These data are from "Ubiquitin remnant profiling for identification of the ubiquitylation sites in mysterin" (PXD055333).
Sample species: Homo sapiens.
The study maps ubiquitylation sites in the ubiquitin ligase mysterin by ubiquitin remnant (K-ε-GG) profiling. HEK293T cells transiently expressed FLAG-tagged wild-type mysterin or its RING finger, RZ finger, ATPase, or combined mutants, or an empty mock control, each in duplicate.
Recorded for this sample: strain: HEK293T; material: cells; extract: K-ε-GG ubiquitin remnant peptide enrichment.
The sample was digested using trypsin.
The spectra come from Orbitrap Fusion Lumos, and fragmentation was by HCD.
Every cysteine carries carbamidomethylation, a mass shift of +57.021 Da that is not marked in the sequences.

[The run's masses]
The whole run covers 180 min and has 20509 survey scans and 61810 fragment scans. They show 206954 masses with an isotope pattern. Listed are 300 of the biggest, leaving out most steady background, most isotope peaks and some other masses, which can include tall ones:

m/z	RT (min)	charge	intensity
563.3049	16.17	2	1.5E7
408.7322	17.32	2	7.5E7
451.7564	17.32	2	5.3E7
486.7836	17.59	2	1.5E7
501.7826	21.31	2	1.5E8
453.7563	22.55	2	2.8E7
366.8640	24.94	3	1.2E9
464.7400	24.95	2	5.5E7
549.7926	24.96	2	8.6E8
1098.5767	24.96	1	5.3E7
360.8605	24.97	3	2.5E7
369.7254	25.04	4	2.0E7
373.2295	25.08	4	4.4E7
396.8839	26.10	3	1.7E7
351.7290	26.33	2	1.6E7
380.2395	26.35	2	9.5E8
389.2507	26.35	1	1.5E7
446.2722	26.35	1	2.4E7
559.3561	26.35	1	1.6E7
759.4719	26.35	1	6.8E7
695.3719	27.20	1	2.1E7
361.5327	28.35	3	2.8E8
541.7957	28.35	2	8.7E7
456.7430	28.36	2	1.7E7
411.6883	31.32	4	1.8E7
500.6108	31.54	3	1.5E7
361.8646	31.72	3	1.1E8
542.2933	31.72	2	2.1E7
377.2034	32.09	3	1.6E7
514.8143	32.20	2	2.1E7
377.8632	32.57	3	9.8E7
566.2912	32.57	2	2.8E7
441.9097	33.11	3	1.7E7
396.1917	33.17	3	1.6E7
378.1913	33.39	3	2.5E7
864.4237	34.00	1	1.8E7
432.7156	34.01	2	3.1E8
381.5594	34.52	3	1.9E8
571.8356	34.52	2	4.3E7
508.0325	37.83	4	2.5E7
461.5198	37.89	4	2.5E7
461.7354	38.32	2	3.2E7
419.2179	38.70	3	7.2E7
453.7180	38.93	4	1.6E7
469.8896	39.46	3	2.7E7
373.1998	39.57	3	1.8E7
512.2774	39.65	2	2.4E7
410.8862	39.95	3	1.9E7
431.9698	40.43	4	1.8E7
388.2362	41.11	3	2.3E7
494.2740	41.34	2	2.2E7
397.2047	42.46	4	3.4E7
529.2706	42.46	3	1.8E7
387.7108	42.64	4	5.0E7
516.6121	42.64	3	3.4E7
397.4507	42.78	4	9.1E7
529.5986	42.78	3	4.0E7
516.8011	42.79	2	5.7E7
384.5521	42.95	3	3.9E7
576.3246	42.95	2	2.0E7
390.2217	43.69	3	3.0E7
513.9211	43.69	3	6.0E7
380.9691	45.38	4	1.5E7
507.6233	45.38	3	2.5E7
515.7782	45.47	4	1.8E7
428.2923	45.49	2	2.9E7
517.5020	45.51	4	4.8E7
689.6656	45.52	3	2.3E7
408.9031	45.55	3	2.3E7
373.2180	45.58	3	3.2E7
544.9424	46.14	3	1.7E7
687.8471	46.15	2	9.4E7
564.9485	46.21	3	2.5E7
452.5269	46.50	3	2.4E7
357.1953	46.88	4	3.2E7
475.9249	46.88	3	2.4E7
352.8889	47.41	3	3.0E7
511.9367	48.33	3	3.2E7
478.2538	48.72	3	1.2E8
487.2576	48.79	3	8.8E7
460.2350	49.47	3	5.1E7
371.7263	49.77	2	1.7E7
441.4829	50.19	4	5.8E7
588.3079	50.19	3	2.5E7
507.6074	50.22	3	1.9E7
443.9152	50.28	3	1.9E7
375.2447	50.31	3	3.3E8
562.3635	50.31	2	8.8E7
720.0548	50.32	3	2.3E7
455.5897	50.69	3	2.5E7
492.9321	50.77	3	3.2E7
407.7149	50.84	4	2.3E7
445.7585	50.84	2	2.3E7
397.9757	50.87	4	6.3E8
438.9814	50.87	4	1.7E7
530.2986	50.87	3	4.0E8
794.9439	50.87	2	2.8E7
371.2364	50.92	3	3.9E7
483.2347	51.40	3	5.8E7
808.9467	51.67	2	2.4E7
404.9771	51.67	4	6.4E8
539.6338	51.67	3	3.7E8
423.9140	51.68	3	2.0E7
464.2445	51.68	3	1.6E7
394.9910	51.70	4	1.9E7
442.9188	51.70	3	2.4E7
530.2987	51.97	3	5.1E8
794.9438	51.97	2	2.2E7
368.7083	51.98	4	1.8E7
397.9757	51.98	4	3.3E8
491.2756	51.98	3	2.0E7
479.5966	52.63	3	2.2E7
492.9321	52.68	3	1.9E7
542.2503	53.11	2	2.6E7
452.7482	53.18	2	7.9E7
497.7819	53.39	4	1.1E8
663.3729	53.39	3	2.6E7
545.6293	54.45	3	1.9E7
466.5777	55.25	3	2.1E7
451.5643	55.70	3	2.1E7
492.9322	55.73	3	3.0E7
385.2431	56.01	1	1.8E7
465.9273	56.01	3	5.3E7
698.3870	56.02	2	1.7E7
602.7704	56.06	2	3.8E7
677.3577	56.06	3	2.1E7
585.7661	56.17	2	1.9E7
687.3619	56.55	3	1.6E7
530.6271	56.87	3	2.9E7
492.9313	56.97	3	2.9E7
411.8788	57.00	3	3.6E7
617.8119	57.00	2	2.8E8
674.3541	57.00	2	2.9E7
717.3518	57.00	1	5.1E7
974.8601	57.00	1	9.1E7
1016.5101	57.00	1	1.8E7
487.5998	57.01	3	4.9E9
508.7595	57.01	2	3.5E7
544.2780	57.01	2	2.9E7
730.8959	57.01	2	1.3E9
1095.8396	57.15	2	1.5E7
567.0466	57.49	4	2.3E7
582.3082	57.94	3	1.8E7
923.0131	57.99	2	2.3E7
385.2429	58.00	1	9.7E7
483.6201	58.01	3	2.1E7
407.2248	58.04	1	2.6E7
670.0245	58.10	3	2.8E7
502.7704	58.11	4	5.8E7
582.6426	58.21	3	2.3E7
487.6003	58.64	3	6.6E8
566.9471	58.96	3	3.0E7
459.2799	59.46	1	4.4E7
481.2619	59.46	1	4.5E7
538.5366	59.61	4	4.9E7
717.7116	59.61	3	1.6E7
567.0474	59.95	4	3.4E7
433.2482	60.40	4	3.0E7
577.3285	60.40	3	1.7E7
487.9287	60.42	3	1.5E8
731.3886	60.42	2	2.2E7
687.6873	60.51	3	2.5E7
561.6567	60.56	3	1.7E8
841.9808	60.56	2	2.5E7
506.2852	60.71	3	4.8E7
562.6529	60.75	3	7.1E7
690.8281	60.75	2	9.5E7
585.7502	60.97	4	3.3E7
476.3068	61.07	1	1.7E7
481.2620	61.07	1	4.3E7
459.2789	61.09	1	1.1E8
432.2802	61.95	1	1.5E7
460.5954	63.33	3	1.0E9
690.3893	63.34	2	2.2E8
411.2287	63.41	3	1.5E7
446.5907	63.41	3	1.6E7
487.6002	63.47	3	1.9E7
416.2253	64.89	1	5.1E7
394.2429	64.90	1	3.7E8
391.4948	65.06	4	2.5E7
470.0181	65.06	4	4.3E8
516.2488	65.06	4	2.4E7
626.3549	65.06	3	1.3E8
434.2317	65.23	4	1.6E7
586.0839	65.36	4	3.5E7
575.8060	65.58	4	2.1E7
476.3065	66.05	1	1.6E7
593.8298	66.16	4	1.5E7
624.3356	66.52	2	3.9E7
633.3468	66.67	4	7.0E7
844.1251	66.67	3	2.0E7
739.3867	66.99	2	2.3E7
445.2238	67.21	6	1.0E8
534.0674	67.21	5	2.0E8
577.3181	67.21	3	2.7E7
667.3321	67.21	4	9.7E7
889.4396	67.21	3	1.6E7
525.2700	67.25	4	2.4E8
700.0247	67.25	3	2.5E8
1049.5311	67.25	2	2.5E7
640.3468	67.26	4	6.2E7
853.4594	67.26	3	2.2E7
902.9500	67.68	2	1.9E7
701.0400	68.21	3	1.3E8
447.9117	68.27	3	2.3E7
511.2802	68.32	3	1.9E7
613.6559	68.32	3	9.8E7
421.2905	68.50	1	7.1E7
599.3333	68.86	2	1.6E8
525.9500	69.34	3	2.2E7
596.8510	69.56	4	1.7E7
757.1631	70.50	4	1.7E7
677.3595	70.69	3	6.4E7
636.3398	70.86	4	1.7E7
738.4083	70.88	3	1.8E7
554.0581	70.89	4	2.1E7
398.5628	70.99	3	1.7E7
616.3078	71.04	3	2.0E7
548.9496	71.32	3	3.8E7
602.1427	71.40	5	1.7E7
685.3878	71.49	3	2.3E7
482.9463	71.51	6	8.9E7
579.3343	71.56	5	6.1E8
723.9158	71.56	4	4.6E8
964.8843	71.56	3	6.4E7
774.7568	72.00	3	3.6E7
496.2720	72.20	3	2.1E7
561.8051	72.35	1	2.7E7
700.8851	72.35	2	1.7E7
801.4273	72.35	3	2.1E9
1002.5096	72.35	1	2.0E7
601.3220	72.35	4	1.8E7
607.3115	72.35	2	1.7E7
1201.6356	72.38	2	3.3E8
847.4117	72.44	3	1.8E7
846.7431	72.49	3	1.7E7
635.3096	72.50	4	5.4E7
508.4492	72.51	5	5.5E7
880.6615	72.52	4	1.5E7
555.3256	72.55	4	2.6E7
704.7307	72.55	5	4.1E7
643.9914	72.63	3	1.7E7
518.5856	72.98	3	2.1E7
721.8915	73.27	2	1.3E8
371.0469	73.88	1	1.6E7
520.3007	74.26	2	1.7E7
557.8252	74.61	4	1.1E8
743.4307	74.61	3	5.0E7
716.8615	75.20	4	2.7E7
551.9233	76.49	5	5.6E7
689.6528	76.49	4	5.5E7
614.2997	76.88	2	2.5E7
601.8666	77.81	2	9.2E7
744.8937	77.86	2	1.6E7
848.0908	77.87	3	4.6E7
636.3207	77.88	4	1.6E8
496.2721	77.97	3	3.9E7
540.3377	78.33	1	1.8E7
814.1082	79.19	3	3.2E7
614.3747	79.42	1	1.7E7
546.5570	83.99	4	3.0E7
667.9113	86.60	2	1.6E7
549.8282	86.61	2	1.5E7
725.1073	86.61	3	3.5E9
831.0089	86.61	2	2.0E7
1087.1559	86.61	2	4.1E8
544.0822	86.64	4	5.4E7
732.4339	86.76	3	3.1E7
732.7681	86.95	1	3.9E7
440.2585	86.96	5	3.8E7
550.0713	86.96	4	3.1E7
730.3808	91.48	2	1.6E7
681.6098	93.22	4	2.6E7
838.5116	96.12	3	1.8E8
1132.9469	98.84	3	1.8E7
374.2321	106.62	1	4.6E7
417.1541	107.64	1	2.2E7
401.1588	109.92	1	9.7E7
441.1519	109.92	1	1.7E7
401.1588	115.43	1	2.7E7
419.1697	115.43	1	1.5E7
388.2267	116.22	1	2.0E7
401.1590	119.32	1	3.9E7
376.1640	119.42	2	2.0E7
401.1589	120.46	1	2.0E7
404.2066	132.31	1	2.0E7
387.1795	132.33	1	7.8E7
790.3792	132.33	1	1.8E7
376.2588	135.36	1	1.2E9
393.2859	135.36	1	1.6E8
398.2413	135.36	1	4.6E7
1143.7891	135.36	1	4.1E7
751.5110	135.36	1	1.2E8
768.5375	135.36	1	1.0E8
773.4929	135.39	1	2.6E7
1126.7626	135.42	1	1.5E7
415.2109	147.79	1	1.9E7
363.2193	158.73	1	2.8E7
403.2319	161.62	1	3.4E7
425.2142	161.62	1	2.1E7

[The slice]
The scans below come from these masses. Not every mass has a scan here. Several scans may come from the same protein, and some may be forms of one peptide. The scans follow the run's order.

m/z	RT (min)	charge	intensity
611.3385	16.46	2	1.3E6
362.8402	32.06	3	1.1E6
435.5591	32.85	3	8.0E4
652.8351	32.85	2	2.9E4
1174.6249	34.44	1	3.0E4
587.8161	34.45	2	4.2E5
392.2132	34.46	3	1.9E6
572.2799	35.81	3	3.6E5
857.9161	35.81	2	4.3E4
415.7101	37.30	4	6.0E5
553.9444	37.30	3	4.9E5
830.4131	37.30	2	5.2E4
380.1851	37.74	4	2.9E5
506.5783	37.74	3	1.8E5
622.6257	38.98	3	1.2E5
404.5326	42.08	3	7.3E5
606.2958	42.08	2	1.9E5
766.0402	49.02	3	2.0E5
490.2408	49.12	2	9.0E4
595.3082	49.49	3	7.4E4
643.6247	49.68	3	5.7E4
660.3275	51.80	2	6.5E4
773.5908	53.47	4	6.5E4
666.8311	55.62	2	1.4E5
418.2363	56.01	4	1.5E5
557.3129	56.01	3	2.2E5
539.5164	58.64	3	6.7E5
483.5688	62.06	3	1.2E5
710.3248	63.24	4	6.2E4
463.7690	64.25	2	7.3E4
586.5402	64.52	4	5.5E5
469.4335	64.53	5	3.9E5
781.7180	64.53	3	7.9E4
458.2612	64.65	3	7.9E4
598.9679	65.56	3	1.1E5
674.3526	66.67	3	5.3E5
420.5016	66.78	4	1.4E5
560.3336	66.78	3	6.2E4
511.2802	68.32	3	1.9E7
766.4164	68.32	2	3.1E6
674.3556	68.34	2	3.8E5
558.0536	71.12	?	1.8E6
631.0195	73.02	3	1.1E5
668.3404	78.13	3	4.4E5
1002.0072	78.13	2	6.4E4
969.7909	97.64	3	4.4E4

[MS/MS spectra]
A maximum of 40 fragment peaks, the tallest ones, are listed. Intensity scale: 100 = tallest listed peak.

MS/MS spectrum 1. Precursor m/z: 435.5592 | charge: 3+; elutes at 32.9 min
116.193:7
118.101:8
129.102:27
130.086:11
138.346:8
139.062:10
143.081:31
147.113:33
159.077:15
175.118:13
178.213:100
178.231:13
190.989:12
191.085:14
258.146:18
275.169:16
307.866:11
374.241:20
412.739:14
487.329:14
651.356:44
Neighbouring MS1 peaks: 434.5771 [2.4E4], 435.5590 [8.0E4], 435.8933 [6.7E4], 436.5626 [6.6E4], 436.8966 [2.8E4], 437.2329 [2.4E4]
Leading candidate: GTQCEK[GG]IVQK
Certainty: 0.99
Close rivals: none found
Peaks accounted for:
y1: 147.113
y1-H2O: 129.102
y3: 374.241
y2-NH3: 258.146
y2: 275.169
b2: 159.077
y4: 487.329
y1-NH3: 130.086

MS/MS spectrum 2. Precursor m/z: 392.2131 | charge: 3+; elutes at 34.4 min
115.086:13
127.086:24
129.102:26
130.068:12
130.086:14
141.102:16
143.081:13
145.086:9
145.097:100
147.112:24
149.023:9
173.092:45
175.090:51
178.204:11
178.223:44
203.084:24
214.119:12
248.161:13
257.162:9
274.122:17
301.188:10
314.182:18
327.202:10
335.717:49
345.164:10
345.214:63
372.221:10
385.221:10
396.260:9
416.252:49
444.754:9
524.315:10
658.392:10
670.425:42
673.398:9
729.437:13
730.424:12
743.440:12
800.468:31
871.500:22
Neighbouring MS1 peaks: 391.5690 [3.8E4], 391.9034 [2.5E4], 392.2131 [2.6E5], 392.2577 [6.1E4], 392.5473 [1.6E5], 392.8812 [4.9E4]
Leading candidate: TAMAAAK[GG]APTK
Certainty: 0.99
Close rivals: none found
Peaks accounted for:
a2: 145.097
y3: 345.214
internal AM-CO: 175.090
y4: 416.252
b2: 173.092
y7: 800.468
y1-H2O: 129.102
internal AM: 203.084
y1: 147.112
y8: 871.500
internal AK[GG]: 314.182
internal AMA: 274.122
y1-NH3: 130.086
y6: 729.437
y2: 248.161
internal AA-CO: 115.086
internal AA: 143.081
internal AAA: 214.119
y5: 658.392
y3-H2O: 327.202
internal AAK[GG]: 385.221

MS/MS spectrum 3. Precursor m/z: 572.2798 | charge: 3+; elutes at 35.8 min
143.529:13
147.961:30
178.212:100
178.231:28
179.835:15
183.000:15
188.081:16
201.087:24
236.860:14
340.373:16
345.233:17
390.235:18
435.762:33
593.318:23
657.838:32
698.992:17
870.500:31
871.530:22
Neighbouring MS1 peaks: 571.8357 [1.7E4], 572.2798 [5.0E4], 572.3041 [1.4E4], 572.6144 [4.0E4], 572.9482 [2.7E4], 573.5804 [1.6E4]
Leading candidate: EAAEEEGEPEVKK[GG]R
Certainty: 0.45
Close rivals: EAAEEEGEPEVK[GG]KR, probability 0.45
Fragments explained for the first candidate:
y6++: 435.762
y10++: 657.838
y6: 870.500
b2: 201.087
y9++: 593.318

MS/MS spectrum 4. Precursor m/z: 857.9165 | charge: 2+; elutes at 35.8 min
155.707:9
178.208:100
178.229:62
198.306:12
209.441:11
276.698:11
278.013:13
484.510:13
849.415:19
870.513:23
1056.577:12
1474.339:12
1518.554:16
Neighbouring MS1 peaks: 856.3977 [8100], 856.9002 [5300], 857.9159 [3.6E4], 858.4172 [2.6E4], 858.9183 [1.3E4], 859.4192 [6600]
Leading candidate: EAAEEEGEPEVKK[GG]R
Certainty: 0.30
Close rivals: EAAEEEGEPEVK[GG]KR, probability 0.30
Fragments explained for the first candidate:
y6: 870.513
p-NH3++: 849.415
y8: 1056.577

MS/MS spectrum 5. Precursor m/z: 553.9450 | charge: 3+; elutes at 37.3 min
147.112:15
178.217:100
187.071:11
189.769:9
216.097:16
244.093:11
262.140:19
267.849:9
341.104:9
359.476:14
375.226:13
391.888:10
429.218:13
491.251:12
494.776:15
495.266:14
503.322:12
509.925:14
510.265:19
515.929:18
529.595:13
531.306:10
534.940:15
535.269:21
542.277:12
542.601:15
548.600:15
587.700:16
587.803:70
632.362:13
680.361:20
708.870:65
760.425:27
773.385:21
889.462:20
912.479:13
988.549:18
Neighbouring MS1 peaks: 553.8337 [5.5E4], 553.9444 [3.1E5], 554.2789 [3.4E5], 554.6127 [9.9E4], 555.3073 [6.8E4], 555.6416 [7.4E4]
Leading candidate: NEK[GG]GEVEQEKLDK
Certainty: 0.99
Close rivals: none found
Peaks accounted for:
y10++: 587.803
y11++: 708.870
y6: 760.425
y12++: 773.385
y7: 889.462
y2: 262.140
y8: 988.549
y12+++: 515.929
a2: 216.097
y8++: 494.776
y1: 147.112
y3: 375.226
y5: 632.362
y4: 503.322
internal GE: 187.071
b2: 244.093

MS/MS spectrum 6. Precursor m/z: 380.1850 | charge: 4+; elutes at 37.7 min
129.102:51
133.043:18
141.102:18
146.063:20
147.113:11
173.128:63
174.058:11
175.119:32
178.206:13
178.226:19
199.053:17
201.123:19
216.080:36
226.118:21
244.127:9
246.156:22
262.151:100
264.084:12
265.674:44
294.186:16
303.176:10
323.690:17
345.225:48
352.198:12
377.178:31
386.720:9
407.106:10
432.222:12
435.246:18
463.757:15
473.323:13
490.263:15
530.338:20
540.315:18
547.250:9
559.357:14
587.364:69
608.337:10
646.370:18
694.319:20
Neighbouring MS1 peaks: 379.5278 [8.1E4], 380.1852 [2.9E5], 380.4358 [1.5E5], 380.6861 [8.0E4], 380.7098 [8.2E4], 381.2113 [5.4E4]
Leading candidate: CMDK[GG]PGPKLDSR
Certainty: 0.98
Close rivals: none found
Peaks accounted for:
y2: 262.151
y1: 175.119
y3: 377.178
y8++: 435.246
a1: 133.043
y4: 490.263
a2: 264.084
internal PGPKLD: 608.337
b3: 407.106
y7++: 386.720

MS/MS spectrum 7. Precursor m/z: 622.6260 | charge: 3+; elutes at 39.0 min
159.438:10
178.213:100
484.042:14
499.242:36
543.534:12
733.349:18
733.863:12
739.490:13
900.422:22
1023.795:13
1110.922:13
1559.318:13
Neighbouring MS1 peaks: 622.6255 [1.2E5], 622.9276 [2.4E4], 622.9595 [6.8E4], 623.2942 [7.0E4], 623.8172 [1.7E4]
Leading candidate: ESPSPK[GG]EPPQDNPSSR
Certainty: 0.60
Close rivals: none found
Peaks accounted for:
y9++: 499.242
y8: 900.422
y12++: 733.349

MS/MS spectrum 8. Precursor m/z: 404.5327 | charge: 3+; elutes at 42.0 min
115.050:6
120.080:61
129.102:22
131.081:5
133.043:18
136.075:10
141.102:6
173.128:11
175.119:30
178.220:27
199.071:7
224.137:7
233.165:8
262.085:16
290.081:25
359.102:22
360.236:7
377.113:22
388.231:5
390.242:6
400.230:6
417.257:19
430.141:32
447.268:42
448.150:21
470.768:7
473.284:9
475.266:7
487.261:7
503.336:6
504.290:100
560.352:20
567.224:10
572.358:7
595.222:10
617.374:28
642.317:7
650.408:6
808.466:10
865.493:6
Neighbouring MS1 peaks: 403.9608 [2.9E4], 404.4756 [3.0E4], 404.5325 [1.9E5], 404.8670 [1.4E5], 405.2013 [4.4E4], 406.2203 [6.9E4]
Leading candidate: CESAFLSK[GG]R
Certainty: 0.99
Close rivals: none found
Peaks accounted for:
y3: 504.290
immonium F: 120.080
b4-H2O: 430.141
y1: 175.119
y4: 617.374
b2: 290.081
b3-H2O: 359.102
b3: 377.113
b4: 448.150
y2: 417.257
a1: 133.043
a2: 262.085
b5: 595.222
a5: 567.224
y3-NH3: 487.261
y2-NH3: 400.230

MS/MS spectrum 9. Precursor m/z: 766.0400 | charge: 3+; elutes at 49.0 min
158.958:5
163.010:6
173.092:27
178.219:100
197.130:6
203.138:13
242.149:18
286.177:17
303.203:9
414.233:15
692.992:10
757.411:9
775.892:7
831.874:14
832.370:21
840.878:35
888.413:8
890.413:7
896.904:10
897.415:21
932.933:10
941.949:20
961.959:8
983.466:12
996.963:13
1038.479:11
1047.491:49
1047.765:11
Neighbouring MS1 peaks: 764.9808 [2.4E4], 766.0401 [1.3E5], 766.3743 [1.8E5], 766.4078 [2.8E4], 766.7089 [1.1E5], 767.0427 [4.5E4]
Leading candidate: TALQPLKHSDSK[GG]EDDGQEIA
Certainty: 0.45
Close rivals: TALQPLK[GG]HSDSKEDDGQEIA, probability 0.40
Fragments explained for the first candidate:
b18++: 1047.491
b2: 173.092
y16++: 941.949
b3: 286.177
b4: 414.233
y17-H2O++: 996.963
y2: 203.138
b18-H2O++: 1038.479
y16-H2O++: 932.933
b15++: 890.413

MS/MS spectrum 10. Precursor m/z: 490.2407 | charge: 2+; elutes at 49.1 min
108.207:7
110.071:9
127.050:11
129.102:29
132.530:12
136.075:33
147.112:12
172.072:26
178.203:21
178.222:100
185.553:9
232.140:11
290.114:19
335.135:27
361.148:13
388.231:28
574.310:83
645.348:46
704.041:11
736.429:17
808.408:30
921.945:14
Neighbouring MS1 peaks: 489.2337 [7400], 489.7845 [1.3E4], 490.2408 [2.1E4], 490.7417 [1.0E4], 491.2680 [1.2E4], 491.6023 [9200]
Leading candidate: no confident match

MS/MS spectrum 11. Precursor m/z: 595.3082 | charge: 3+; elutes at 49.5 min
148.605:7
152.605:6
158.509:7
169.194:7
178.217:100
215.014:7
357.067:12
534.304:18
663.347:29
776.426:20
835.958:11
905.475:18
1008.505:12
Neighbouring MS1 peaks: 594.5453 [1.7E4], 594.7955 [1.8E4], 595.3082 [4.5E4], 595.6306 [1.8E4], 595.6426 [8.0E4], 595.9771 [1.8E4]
Leading candidate: GNTK[GG]HNIEIEYVPR
Certainty: 0.90
Close rivals: none found
Peaks accounted for:
y5: 663.347
y6: 776.426
y4: 534.304
y7: 905.475

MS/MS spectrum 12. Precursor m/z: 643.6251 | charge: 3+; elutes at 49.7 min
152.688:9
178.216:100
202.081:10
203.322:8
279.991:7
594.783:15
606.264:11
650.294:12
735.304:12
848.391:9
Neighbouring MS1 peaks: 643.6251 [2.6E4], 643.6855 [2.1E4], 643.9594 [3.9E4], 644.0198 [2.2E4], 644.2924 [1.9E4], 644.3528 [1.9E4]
Leading candidate: NSNTVYCK[GG]LESCPSR
Certainty: 0.90
Close rivals: none found
Peaks accounted for:
y6: 735.304
y5: 606.264
b2: 202.081
y7: 848.391

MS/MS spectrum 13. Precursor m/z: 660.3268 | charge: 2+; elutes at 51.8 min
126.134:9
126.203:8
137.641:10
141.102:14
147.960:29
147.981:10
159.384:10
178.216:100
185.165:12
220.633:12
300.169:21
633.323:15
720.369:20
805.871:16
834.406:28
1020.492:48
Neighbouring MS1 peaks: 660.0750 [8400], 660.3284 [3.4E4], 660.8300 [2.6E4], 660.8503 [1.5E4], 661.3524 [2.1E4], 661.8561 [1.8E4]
Leading candidate: LWWNSSEK[GG]R
Certainty: 0.99
Close rivals: none found
Peaks accounted for:
y7: 1020.492
y6: 834.406
b2: 300.169
y5: 720.369
y4: 633.323

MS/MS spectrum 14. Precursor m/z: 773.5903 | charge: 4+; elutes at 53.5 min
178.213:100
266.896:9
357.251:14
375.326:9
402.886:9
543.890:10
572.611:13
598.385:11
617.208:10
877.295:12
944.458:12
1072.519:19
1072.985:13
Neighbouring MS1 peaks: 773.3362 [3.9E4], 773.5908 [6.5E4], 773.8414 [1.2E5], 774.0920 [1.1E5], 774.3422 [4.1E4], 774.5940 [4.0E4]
Leading candidate: QSCEEENAGAEDQDGEGEGSK[GG]TALQPLK
Certainty: 0.60
Close rivals: none found
Peaks accounted for:
y20++: 1072.519
y3: 357.251
b7: 877.295
y5: 598.385

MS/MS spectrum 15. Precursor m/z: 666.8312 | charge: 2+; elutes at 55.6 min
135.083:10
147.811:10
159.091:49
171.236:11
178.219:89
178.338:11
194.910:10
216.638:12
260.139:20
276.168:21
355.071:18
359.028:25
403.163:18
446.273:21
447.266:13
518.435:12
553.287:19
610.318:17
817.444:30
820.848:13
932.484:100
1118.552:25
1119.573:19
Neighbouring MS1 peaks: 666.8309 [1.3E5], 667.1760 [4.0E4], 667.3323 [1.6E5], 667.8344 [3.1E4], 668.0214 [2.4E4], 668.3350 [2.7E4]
Leading candidate: [Acetyl]-ATWDEK[GG]AVTR
Certainty: 0.99
Close rivals: none found
Peaks accounted for:
y7: 932.484
immonium W: 159.091
y6: 817.444
y8: 1118.552
y2: 276.168
y4: 446.273
internal TWD: 403.163
y9++: 610.318

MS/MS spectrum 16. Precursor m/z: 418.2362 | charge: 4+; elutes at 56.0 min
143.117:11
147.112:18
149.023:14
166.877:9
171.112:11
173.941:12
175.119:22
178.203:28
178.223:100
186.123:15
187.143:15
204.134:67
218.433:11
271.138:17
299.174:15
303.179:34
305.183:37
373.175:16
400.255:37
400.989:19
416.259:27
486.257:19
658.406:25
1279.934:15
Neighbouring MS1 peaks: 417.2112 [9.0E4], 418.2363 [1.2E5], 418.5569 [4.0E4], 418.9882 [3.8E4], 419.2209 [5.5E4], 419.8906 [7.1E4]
Leading candidate: DKELEGLQVK[GG]IQR
Certainty: 0.99
Close rivals: none found
Peaks accounted for:
y2: 303.179
y3: 416.259
y4: 658.406
y1: 175.119
b4: 486.257
b3: 373.175
internal GLQ: 299.174

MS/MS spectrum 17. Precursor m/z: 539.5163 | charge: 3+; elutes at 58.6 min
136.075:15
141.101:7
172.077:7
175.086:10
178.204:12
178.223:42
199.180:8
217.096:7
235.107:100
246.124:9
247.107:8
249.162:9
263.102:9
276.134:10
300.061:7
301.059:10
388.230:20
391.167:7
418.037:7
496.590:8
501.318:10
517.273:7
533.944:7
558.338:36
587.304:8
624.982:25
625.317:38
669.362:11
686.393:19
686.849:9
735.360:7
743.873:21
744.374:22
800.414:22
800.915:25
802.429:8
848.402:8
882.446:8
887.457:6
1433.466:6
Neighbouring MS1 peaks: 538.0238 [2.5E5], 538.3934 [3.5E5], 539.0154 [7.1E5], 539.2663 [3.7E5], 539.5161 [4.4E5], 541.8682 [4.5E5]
Leading candidate: not identified

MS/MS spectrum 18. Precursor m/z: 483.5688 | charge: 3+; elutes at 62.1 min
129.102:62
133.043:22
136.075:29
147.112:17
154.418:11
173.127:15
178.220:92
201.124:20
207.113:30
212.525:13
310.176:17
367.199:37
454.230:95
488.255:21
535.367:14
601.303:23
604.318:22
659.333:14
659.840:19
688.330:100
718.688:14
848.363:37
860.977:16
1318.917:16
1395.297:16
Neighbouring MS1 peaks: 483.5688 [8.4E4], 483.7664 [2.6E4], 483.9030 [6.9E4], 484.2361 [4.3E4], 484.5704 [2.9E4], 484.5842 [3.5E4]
Leading candidate: MKVELCSFSGYK
Certainty: 0.99
Close rivals: none found
Peaks accounted for:
y6: 688.330
y4: 454.230
y1-H2O: 129.102
y7: 848.363
y3: 367.199
immonium Y: 136.075
y5: 601.303
immonium C(cam): 133.043
b4: 488.255
y11++ M+1: 659.840
y1: 147.112
y2: 310.176
y11++: 659.333

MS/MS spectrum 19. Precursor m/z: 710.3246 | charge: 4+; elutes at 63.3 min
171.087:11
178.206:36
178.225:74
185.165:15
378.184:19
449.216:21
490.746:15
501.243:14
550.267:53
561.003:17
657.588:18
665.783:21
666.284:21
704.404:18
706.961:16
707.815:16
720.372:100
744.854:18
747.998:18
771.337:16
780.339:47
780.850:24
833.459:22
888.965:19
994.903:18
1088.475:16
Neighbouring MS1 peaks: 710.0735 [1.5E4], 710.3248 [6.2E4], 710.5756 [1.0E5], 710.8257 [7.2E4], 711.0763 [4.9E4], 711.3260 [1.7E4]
Leading candidate: PK[GG]HCQYTWDTQMNSNLGITAACK
Certainty: 0.90
Close rivals: none found
Peaks accounted for:
y7: 720.372
y5: 550.267
b11++: 780.339
y8: 833.459
y4: 449.216
b9++: 665.783
b9++ M+1: 666.284
y3: 378.184
b15-NH3++: 994.903
b11-H2O++: 771.337
b17++: 1088.475

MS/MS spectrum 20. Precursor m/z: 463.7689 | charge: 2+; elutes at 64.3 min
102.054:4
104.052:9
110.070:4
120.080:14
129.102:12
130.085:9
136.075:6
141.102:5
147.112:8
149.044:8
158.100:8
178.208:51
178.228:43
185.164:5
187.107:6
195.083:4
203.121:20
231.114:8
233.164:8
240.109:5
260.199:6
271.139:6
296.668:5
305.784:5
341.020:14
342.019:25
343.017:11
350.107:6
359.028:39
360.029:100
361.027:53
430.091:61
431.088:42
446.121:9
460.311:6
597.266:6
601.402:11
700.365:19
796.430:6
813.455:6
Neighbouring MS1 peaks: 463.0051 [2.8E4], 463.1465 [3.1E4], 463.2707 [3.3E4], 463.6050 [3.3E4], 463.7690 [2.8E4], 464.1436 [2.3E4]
Leading candidate: unidentified

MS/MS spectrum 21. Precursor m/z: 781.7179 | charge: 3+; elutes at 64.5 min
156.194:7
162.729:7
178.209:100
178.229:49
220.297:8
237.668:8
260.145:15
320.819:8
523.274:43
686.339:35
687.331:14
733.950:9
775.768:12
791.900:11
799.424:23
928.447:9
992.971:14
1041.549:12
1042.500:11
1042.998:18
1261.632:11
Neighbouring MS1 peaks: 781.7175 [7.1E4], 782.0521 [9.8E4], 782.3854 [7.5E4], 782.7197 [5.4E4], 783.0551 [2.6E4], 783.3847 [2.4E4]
Leading candidate: MKVELCSFSGYK[GG]IYPGHGR
Certainty: 0.99
Close rivals: none found
Peaks accounted for:
y5: 523.274
y6: 686.339
y7: 799.424
y17++ M+1: 1042.998
b2: 260.145
y16++: 992.971
y8: 1041.549
y17++: 1042.500
y13++: 791.900
y10: 1261.632
y15++: 928.447

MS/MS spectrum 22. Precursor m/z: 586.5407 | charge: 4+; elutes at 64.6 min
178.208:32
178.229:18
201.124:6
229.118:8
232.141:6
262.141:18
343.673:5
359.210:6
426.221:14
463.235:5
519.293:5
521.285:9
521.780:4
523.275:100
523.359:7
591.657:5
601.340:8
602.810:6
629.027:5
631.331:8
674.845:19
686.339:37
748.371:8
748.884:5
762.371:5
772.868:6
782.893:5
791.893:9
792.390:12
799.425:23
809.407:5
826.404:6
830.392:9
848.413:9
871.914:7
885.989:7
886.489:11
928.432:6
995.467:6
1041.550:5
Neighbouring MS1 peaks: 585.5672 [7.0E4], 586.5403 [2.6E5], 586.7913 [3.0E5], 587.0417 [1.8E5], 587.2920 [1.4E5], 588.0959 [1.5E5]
The same neutral mass as scan 21, in a different charge state and at about the same time. Recurring here: scan 21's y5, y6, y7, y8 and y13++.
Leading candidate: MKVELCSFSGYK[GG]IYPGHGR
Certainty: 0.99
Close rivals: none found
Peaks accounted for:
y5: 523.275
y6: 686.339
y7: 799.425
y11++: 674.845
y5++: 262.141
y4: 426.221
y13++ M+1: 792.390
b7: 848.413
y8++: 521.285
y13++: 791.893
b7-H2O: 830.392
internal VE: 229.118
y12++: 748.371
b5: 601.340
y10++: 631.331
y14++: 871.914
b3: 359.210
b12++: 772.868
b8: 995.467
y9++: 602.810
internal VE-CO: 201.124
y2: 232.141
y13-H2O++: 782.893
internal GYK[GG]: 463.235
internal YK[GG]I: 519.293
y8: 1041.550
y6++: 343.673

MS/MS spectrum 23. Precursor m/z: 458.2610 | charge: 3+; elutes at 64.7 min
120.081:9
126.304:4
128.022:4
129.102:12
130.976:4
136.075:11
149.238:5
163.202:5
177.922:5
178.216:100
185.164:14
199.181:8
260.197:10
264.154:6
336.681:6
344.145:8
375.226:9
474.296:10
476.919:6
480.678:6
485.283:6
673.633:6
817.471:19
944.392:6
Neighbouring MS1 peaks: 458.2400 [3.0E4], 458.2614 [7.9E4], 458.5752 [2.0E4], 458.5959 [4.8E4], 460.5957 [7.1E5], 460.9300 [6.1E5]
Leading candidate: VLDDLTK[GG]VDLK
Certainty: 0.90
Close rivals: none found
Peaks accounted for:
y6: 817.471
a2: 185.164
y1-H2O: 129.102
y4: 474.296
y2: 260.197
y3: 375.226
internal LDD: 344.145

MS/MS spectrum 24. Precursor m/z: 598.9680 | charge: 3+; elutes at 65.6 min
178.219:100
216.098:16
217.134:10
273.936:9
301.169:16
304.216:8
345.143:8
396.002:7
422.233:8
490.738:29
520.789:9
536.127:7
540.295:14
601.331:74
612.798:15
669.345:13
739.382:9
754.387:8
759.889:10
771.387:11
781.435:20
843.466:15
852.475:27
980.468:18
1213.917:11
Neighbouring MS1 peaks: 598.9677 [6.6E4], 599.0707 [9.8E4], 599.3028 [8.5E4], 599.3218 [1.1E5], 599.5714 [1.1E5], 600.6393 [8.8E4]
Leading candidate: SQEIIPFPSTK[GG]M[Oxidation]MR
Certainty: 0.55
Close rivals: SQEIIPFPSTK[GG]MM[Oxidation]R, probability 0.35
Fragments explained for the first candidate:
y7++: 490.738
y7: 980.468
b2: 216.098
y9++: 612.798
y10++: 669.345
b3: 345.143

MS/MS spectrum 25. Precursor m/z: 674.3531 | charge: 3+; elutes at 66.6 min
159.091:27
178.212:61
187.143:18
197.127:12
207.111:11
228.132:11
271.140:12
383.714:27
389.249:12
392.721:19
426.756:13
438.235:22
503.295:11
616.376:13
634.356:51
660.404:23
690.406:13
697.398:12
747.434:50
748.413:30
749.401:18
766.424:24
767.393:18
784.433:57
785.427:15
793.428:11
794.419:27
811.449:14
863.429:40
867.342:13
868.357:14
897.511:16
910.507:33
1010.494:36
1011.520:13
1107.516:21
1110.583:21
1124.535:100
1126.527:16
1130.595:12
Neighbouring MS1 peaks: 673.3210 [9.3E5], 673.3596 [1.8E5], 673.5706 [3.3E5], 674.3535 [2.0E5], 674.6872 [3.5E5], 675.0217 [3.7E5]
Leading candidate: LK[GG]NINSINFDNPVYQK
Certainty: 0.99
Close rivals: none found
Peaks accounted for:
y9: 1124.535
b6: 784.433
y5: 634.356
y7: 863.429
y8: 1010.494
b6-H2O++: 383.714
b6-H2O: 766.424
y3: 438.235
y9-NH3: 1107.516
b6++: 392.721
b7: 897.511
b5: 697.398
internal PV: 197.127
internal NI: 228.132

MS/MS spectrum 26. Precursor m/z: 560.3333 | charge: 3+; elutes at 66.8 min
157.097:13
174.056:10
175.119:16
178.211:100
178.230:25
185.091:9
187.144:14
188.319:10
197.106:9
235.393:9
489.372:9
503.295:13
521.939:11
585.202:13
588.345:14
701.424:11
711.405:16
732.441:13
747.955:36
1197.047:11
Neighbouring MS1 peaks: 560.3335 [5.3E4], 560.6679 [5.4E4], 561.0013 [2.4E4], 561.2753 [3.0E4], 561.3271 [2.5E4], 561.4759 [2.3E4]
Leading candidate: SPPLEIK[GG]VLGDIKR
Certainty: 0.90
Close rivals: none found
Peaks accounted for:
y12++: 747.955
y1: 175.119
y5: 588.345
a2: 157.097
y6: 701.424
b2: 185.091

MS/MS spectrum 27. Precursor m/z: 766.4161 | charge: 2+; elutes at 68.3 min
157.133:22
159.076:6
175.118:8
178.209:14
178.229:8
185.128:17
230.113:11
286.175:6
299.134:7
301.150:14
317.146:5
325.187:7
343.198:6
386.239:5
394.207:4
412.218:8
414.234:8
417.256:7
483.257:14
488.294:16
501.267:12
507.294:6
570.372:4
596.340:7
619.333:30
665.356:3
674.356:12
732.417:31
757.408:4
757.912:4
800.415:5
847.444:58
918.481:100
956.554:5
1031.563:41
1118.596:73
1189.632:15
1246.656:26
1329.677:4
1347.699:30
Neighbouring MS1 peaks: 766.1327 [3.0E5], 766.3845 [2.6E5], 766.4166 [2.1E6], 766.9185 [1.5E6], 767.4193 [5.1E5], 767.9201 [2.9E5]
Leading candidate: AITGASLADIMAK[GG]R
Certainty: 0.99
Close rivals: none found
Peaks accounted for:
y7: 918.481
y9: 1118.596
y6: 847.444
y8: 1031.563
y5: 732.417
y12: 1347.699
y4: 619.333
y11: 1246.656
a2: 157.133
b2: 185.128
y3: 488.294
y10: 1189.632
b6-H2O: 483.257
b6: 501.267
y12++: 674.356
internal TGA: 230.113
b5: 414.234
y1: 175.118
b4-H2O: 325.187
b7-H2O: 596.340
y2: 417.256
b4: 343.198
internal TG: 159.076
b3: 286.175
a5: 386.239
b9: 800.415
internal TGAS: 317.146
p-H2O++ M+1: 757.912
p-H2O++: 757.408
y12-H2O++: 665.356

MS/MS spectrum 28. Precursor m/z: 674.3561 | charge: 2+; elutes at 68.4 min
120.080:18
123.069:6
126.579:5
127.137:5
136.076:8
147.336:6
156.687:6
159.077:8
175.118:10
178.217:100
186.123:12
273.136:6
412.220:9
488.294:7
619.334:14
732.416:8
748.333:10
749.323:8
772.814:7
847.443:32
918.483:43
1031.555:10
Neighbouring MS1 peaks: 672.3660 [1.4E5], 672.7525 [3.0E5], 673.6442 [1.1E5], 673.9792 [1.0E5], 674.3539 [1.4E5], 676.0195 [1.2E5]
Against scan 27, this peptide measures about 184.12 Da lighter. The two peak together, so the shorter may have broken off the longer in the ion source. Shared peaks include that scan's y1, y3, y4, y5, y6, y7 and y8. Shifted by that mass: that scan's b4 to 159.077 (b2 here).
Leading candidate: TGASLADIMAK[GG]R
Certainty: 0.99
Close rivals: none found
Peaks accounted for:
y7: 918.483
y6: 847.443
y4: 619.334
y8: 1031.555
y1: 175.118
b5-H2O: 412.220
b2: 159.077
y5: 732.416
y3: 488.294

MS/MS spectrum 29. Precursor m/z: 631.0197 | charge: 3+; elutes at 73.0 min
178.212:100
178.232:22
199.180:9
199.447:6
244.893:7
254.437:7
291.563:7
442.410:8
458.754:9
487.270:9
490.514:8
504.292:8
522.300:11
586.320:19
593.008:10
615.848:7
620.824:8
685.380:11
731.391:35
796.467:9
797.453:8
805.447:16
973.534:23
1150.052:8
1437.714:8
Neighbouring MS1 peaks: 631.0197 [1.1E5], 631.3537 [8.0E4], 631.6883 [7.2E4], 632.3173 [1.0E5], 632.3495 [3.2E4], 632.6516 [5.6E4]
Leading candidate: HALVTPWLK[GG]GDILGEK
Certainty: 0.90
Close rivals: none found
Peaks accounted for:
y7: 731.391
y8: 973.534
b7: 805.447
b5: 522.300
y11++: 685.380
y8++: 487.270
b5-H2O: 504.292

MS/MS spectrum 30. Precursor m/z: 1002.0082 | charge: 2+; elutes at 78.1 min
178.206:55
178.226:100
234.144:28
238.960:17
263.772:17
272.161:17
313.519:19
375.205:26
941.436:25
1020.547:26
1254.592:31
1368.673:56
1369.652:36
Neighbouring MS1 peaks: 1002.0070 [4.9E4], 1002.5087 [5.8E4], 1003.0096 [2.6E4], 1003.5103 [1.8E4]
Leading candidate: VFQFLNAK[GG]CESAFLSK
Certainty: 0.90
Close rivals: none found
Peaks accounted for:
y11: 1368.673
y10: 1254.592
y2: 234.144
b3: 375.205
y8: 941.436

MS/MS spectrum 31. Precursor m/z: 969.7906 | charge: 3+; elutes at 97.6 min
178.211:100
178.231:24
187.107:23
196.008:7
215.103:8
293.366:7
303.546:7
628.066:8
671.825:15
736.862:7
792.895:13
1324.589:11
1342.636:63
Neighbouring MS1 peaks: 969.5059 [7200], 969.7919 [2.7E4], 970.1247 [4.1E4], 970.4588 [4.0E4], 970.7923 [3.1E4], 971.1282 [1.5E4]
Leading candidate: DVSETSFQNAMLK[GG]PMCETLTYISK
Certainty: 0.60
Close rivals: none found
Peaks accounted for:
y11: 1342.636
a2: 187.107
y11++: 671.825
y12++: 792.895
b2: 215.103

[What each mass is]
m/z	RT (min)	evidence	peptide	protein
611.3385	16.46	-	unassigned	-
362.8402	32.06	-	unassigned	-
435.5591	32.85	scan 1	GTQCEK[GG]IVQK	AK1
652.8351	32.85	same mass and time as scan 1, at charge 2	GTQCEK[GG]IVQK	AK1
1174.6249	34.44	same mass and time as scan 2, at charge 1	TAMAAAK[GG]APTK	RPL24
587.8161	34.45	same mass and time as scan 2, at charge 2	TAMAAAK[GG]APTK	RPL24
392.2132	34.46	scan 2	TAMAAAK[GG]APTK	RPL24
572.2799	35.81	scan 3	EAAEEEGEPEVKK[GG]R (site uncertain)	TDP2
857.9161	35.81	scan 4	EAAEEEGEPEVKK[GG]R (only a guess)	TDP2, if the peptide is right
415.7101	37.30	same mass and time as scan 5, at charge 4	NEK[GG]GEVEQEKLDK	ATP2B4
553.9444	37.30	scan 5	NEK[GG]GEVEQEKLDK	ATP2B4
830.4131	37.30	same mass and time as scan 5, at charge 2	NEK[GG]GEVEQEKLDK	ATP2B4
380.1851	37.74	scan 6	CMDK[GG]PGPKLDSR	TIMM8A
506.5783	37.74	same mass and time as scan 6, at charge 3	CMDK[GG]PGPKLDSR	TIMM8A
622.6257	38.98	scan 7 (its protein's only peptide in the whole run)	ESPSPK[GG]EPPQDNPSSR (uncertain)	GJA3, if the peptide is right (rests on one peptide)
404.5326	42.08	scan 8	CESAFLSK[GG]R	RPL24
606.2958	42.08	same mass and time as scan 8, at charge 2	CESAFLSK[GG]R	RPL24
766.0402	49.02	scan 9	TALQPLKHSDSK[GG]EDDGQEIA (site uncertain)	CD276
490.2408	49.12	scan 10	unassigned	-
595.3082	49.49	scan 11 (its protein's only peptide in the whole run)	GNTK[GG]HNIEIEYVPR	LINGO1 (rests on one peptide)
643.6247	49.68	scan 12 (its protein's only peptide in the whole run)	NSNTVYCK[GG]LESCPSR	SPRY1 (rests on one peptide)
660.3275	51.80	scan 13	LWWNSSEK[GG]R	LTN1
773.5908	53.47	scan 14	QSCEEENAGAEDQDGEGEGSK[GG]TALQPLK (uncertain)	CD276, if the peptide is right
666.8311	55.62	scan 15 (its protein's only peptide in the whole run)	[Acetyl]-ATWDEK[GG]AVTR	HVCN1 (rests on one peptide)
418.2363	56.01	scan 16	DKELEGLQVK[GG]IQR	TXLNA
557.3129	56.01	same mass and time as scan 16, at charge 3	DKELEGLQVK[GG]IQR	TXLNA
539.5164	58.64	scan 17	unassigned	-
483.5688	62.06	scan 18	MKVELCSFSGYK	RPL24
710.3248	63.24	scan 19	PK[GG]HCQYTWDTQMNSNLGITAACK	TDP2
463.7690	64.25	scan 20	unassigned	-
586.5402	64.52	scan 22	MKVELCSFSGYK[GG]IYPGHGR	RPL24
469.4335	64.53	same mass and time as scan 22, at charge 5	MKVELCSFSGYK[GG]IYPGHGR	RPL24
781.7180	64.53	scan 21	MKVELCSFSGYK[GG]IYPGHGR	RPL24
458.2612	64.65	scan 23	VLDDLTK[GG]VDLK	LTN1
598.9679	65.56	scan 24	SQEIIPFPSTK[GG]M[Oxidation]MR (site uncertain)	TDP2
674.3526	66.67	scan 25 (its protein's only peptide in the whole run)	LK[GG]NINSINFDNPVYQK	LDLR (rests on one peptide)
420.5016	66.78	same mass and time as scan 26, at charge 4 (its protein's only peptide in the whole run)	SPPLEIK[GG]VLGDIKR	SAMD8 (rests on one peptide)
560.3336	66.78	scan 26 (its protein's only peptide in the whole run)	SPPLEIK[GG]VLGDIKR	SAMD8 (rests on one peptide)
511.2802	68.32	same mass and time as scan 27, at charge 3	AITGASLADIMAK[GG]R	RPL24
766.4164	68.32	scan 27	AITGASLADIMAK[GG]R	RPL24
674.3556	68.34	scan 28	TGASLADIMAK[GG]R	RPL24
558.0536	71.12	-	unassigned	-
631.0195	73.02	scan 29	HALVTPWLK[GG]GDILGEK	LTN1
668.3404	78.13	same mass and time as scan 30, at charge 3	VFQFLNAK[GG]CESAFLSK	RPL24
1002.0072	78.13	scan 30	VFQFLNAK[GG]CESAFLSK	RPL24
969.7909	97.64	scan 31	DVSETSFQNAMLK[GG]PMCETLTYISK (uncertain)	LTN1, if the peptide is right

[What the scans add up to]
- Scans 2, 8, 18, 21, 22, 27, 28 and 30: 7 peptides of Large ribosomal subunit protein eL24 (RPL24, P83731). These scans cover residues 1-19, 28-44, 81-94 and 125-135 of its 157 residues.
- Scans 3, 19 and 24: 3 peptides of Tyrosyl-DNA phosphodiesterase 2 (TDP2, O95551). These scans cover residues 12-25, 193-206 and 290-312 of its 362 residues. Scan 4 may belong here too.
- Scans 13, 23 and 29: 3 peptides of E3 ubiquitin-protein ligase listerin (LTN1, O94822). These scans cover residues 701-711, 729-744 and 1581-1589 of its 1766 residues. Scan 31 may belong here too.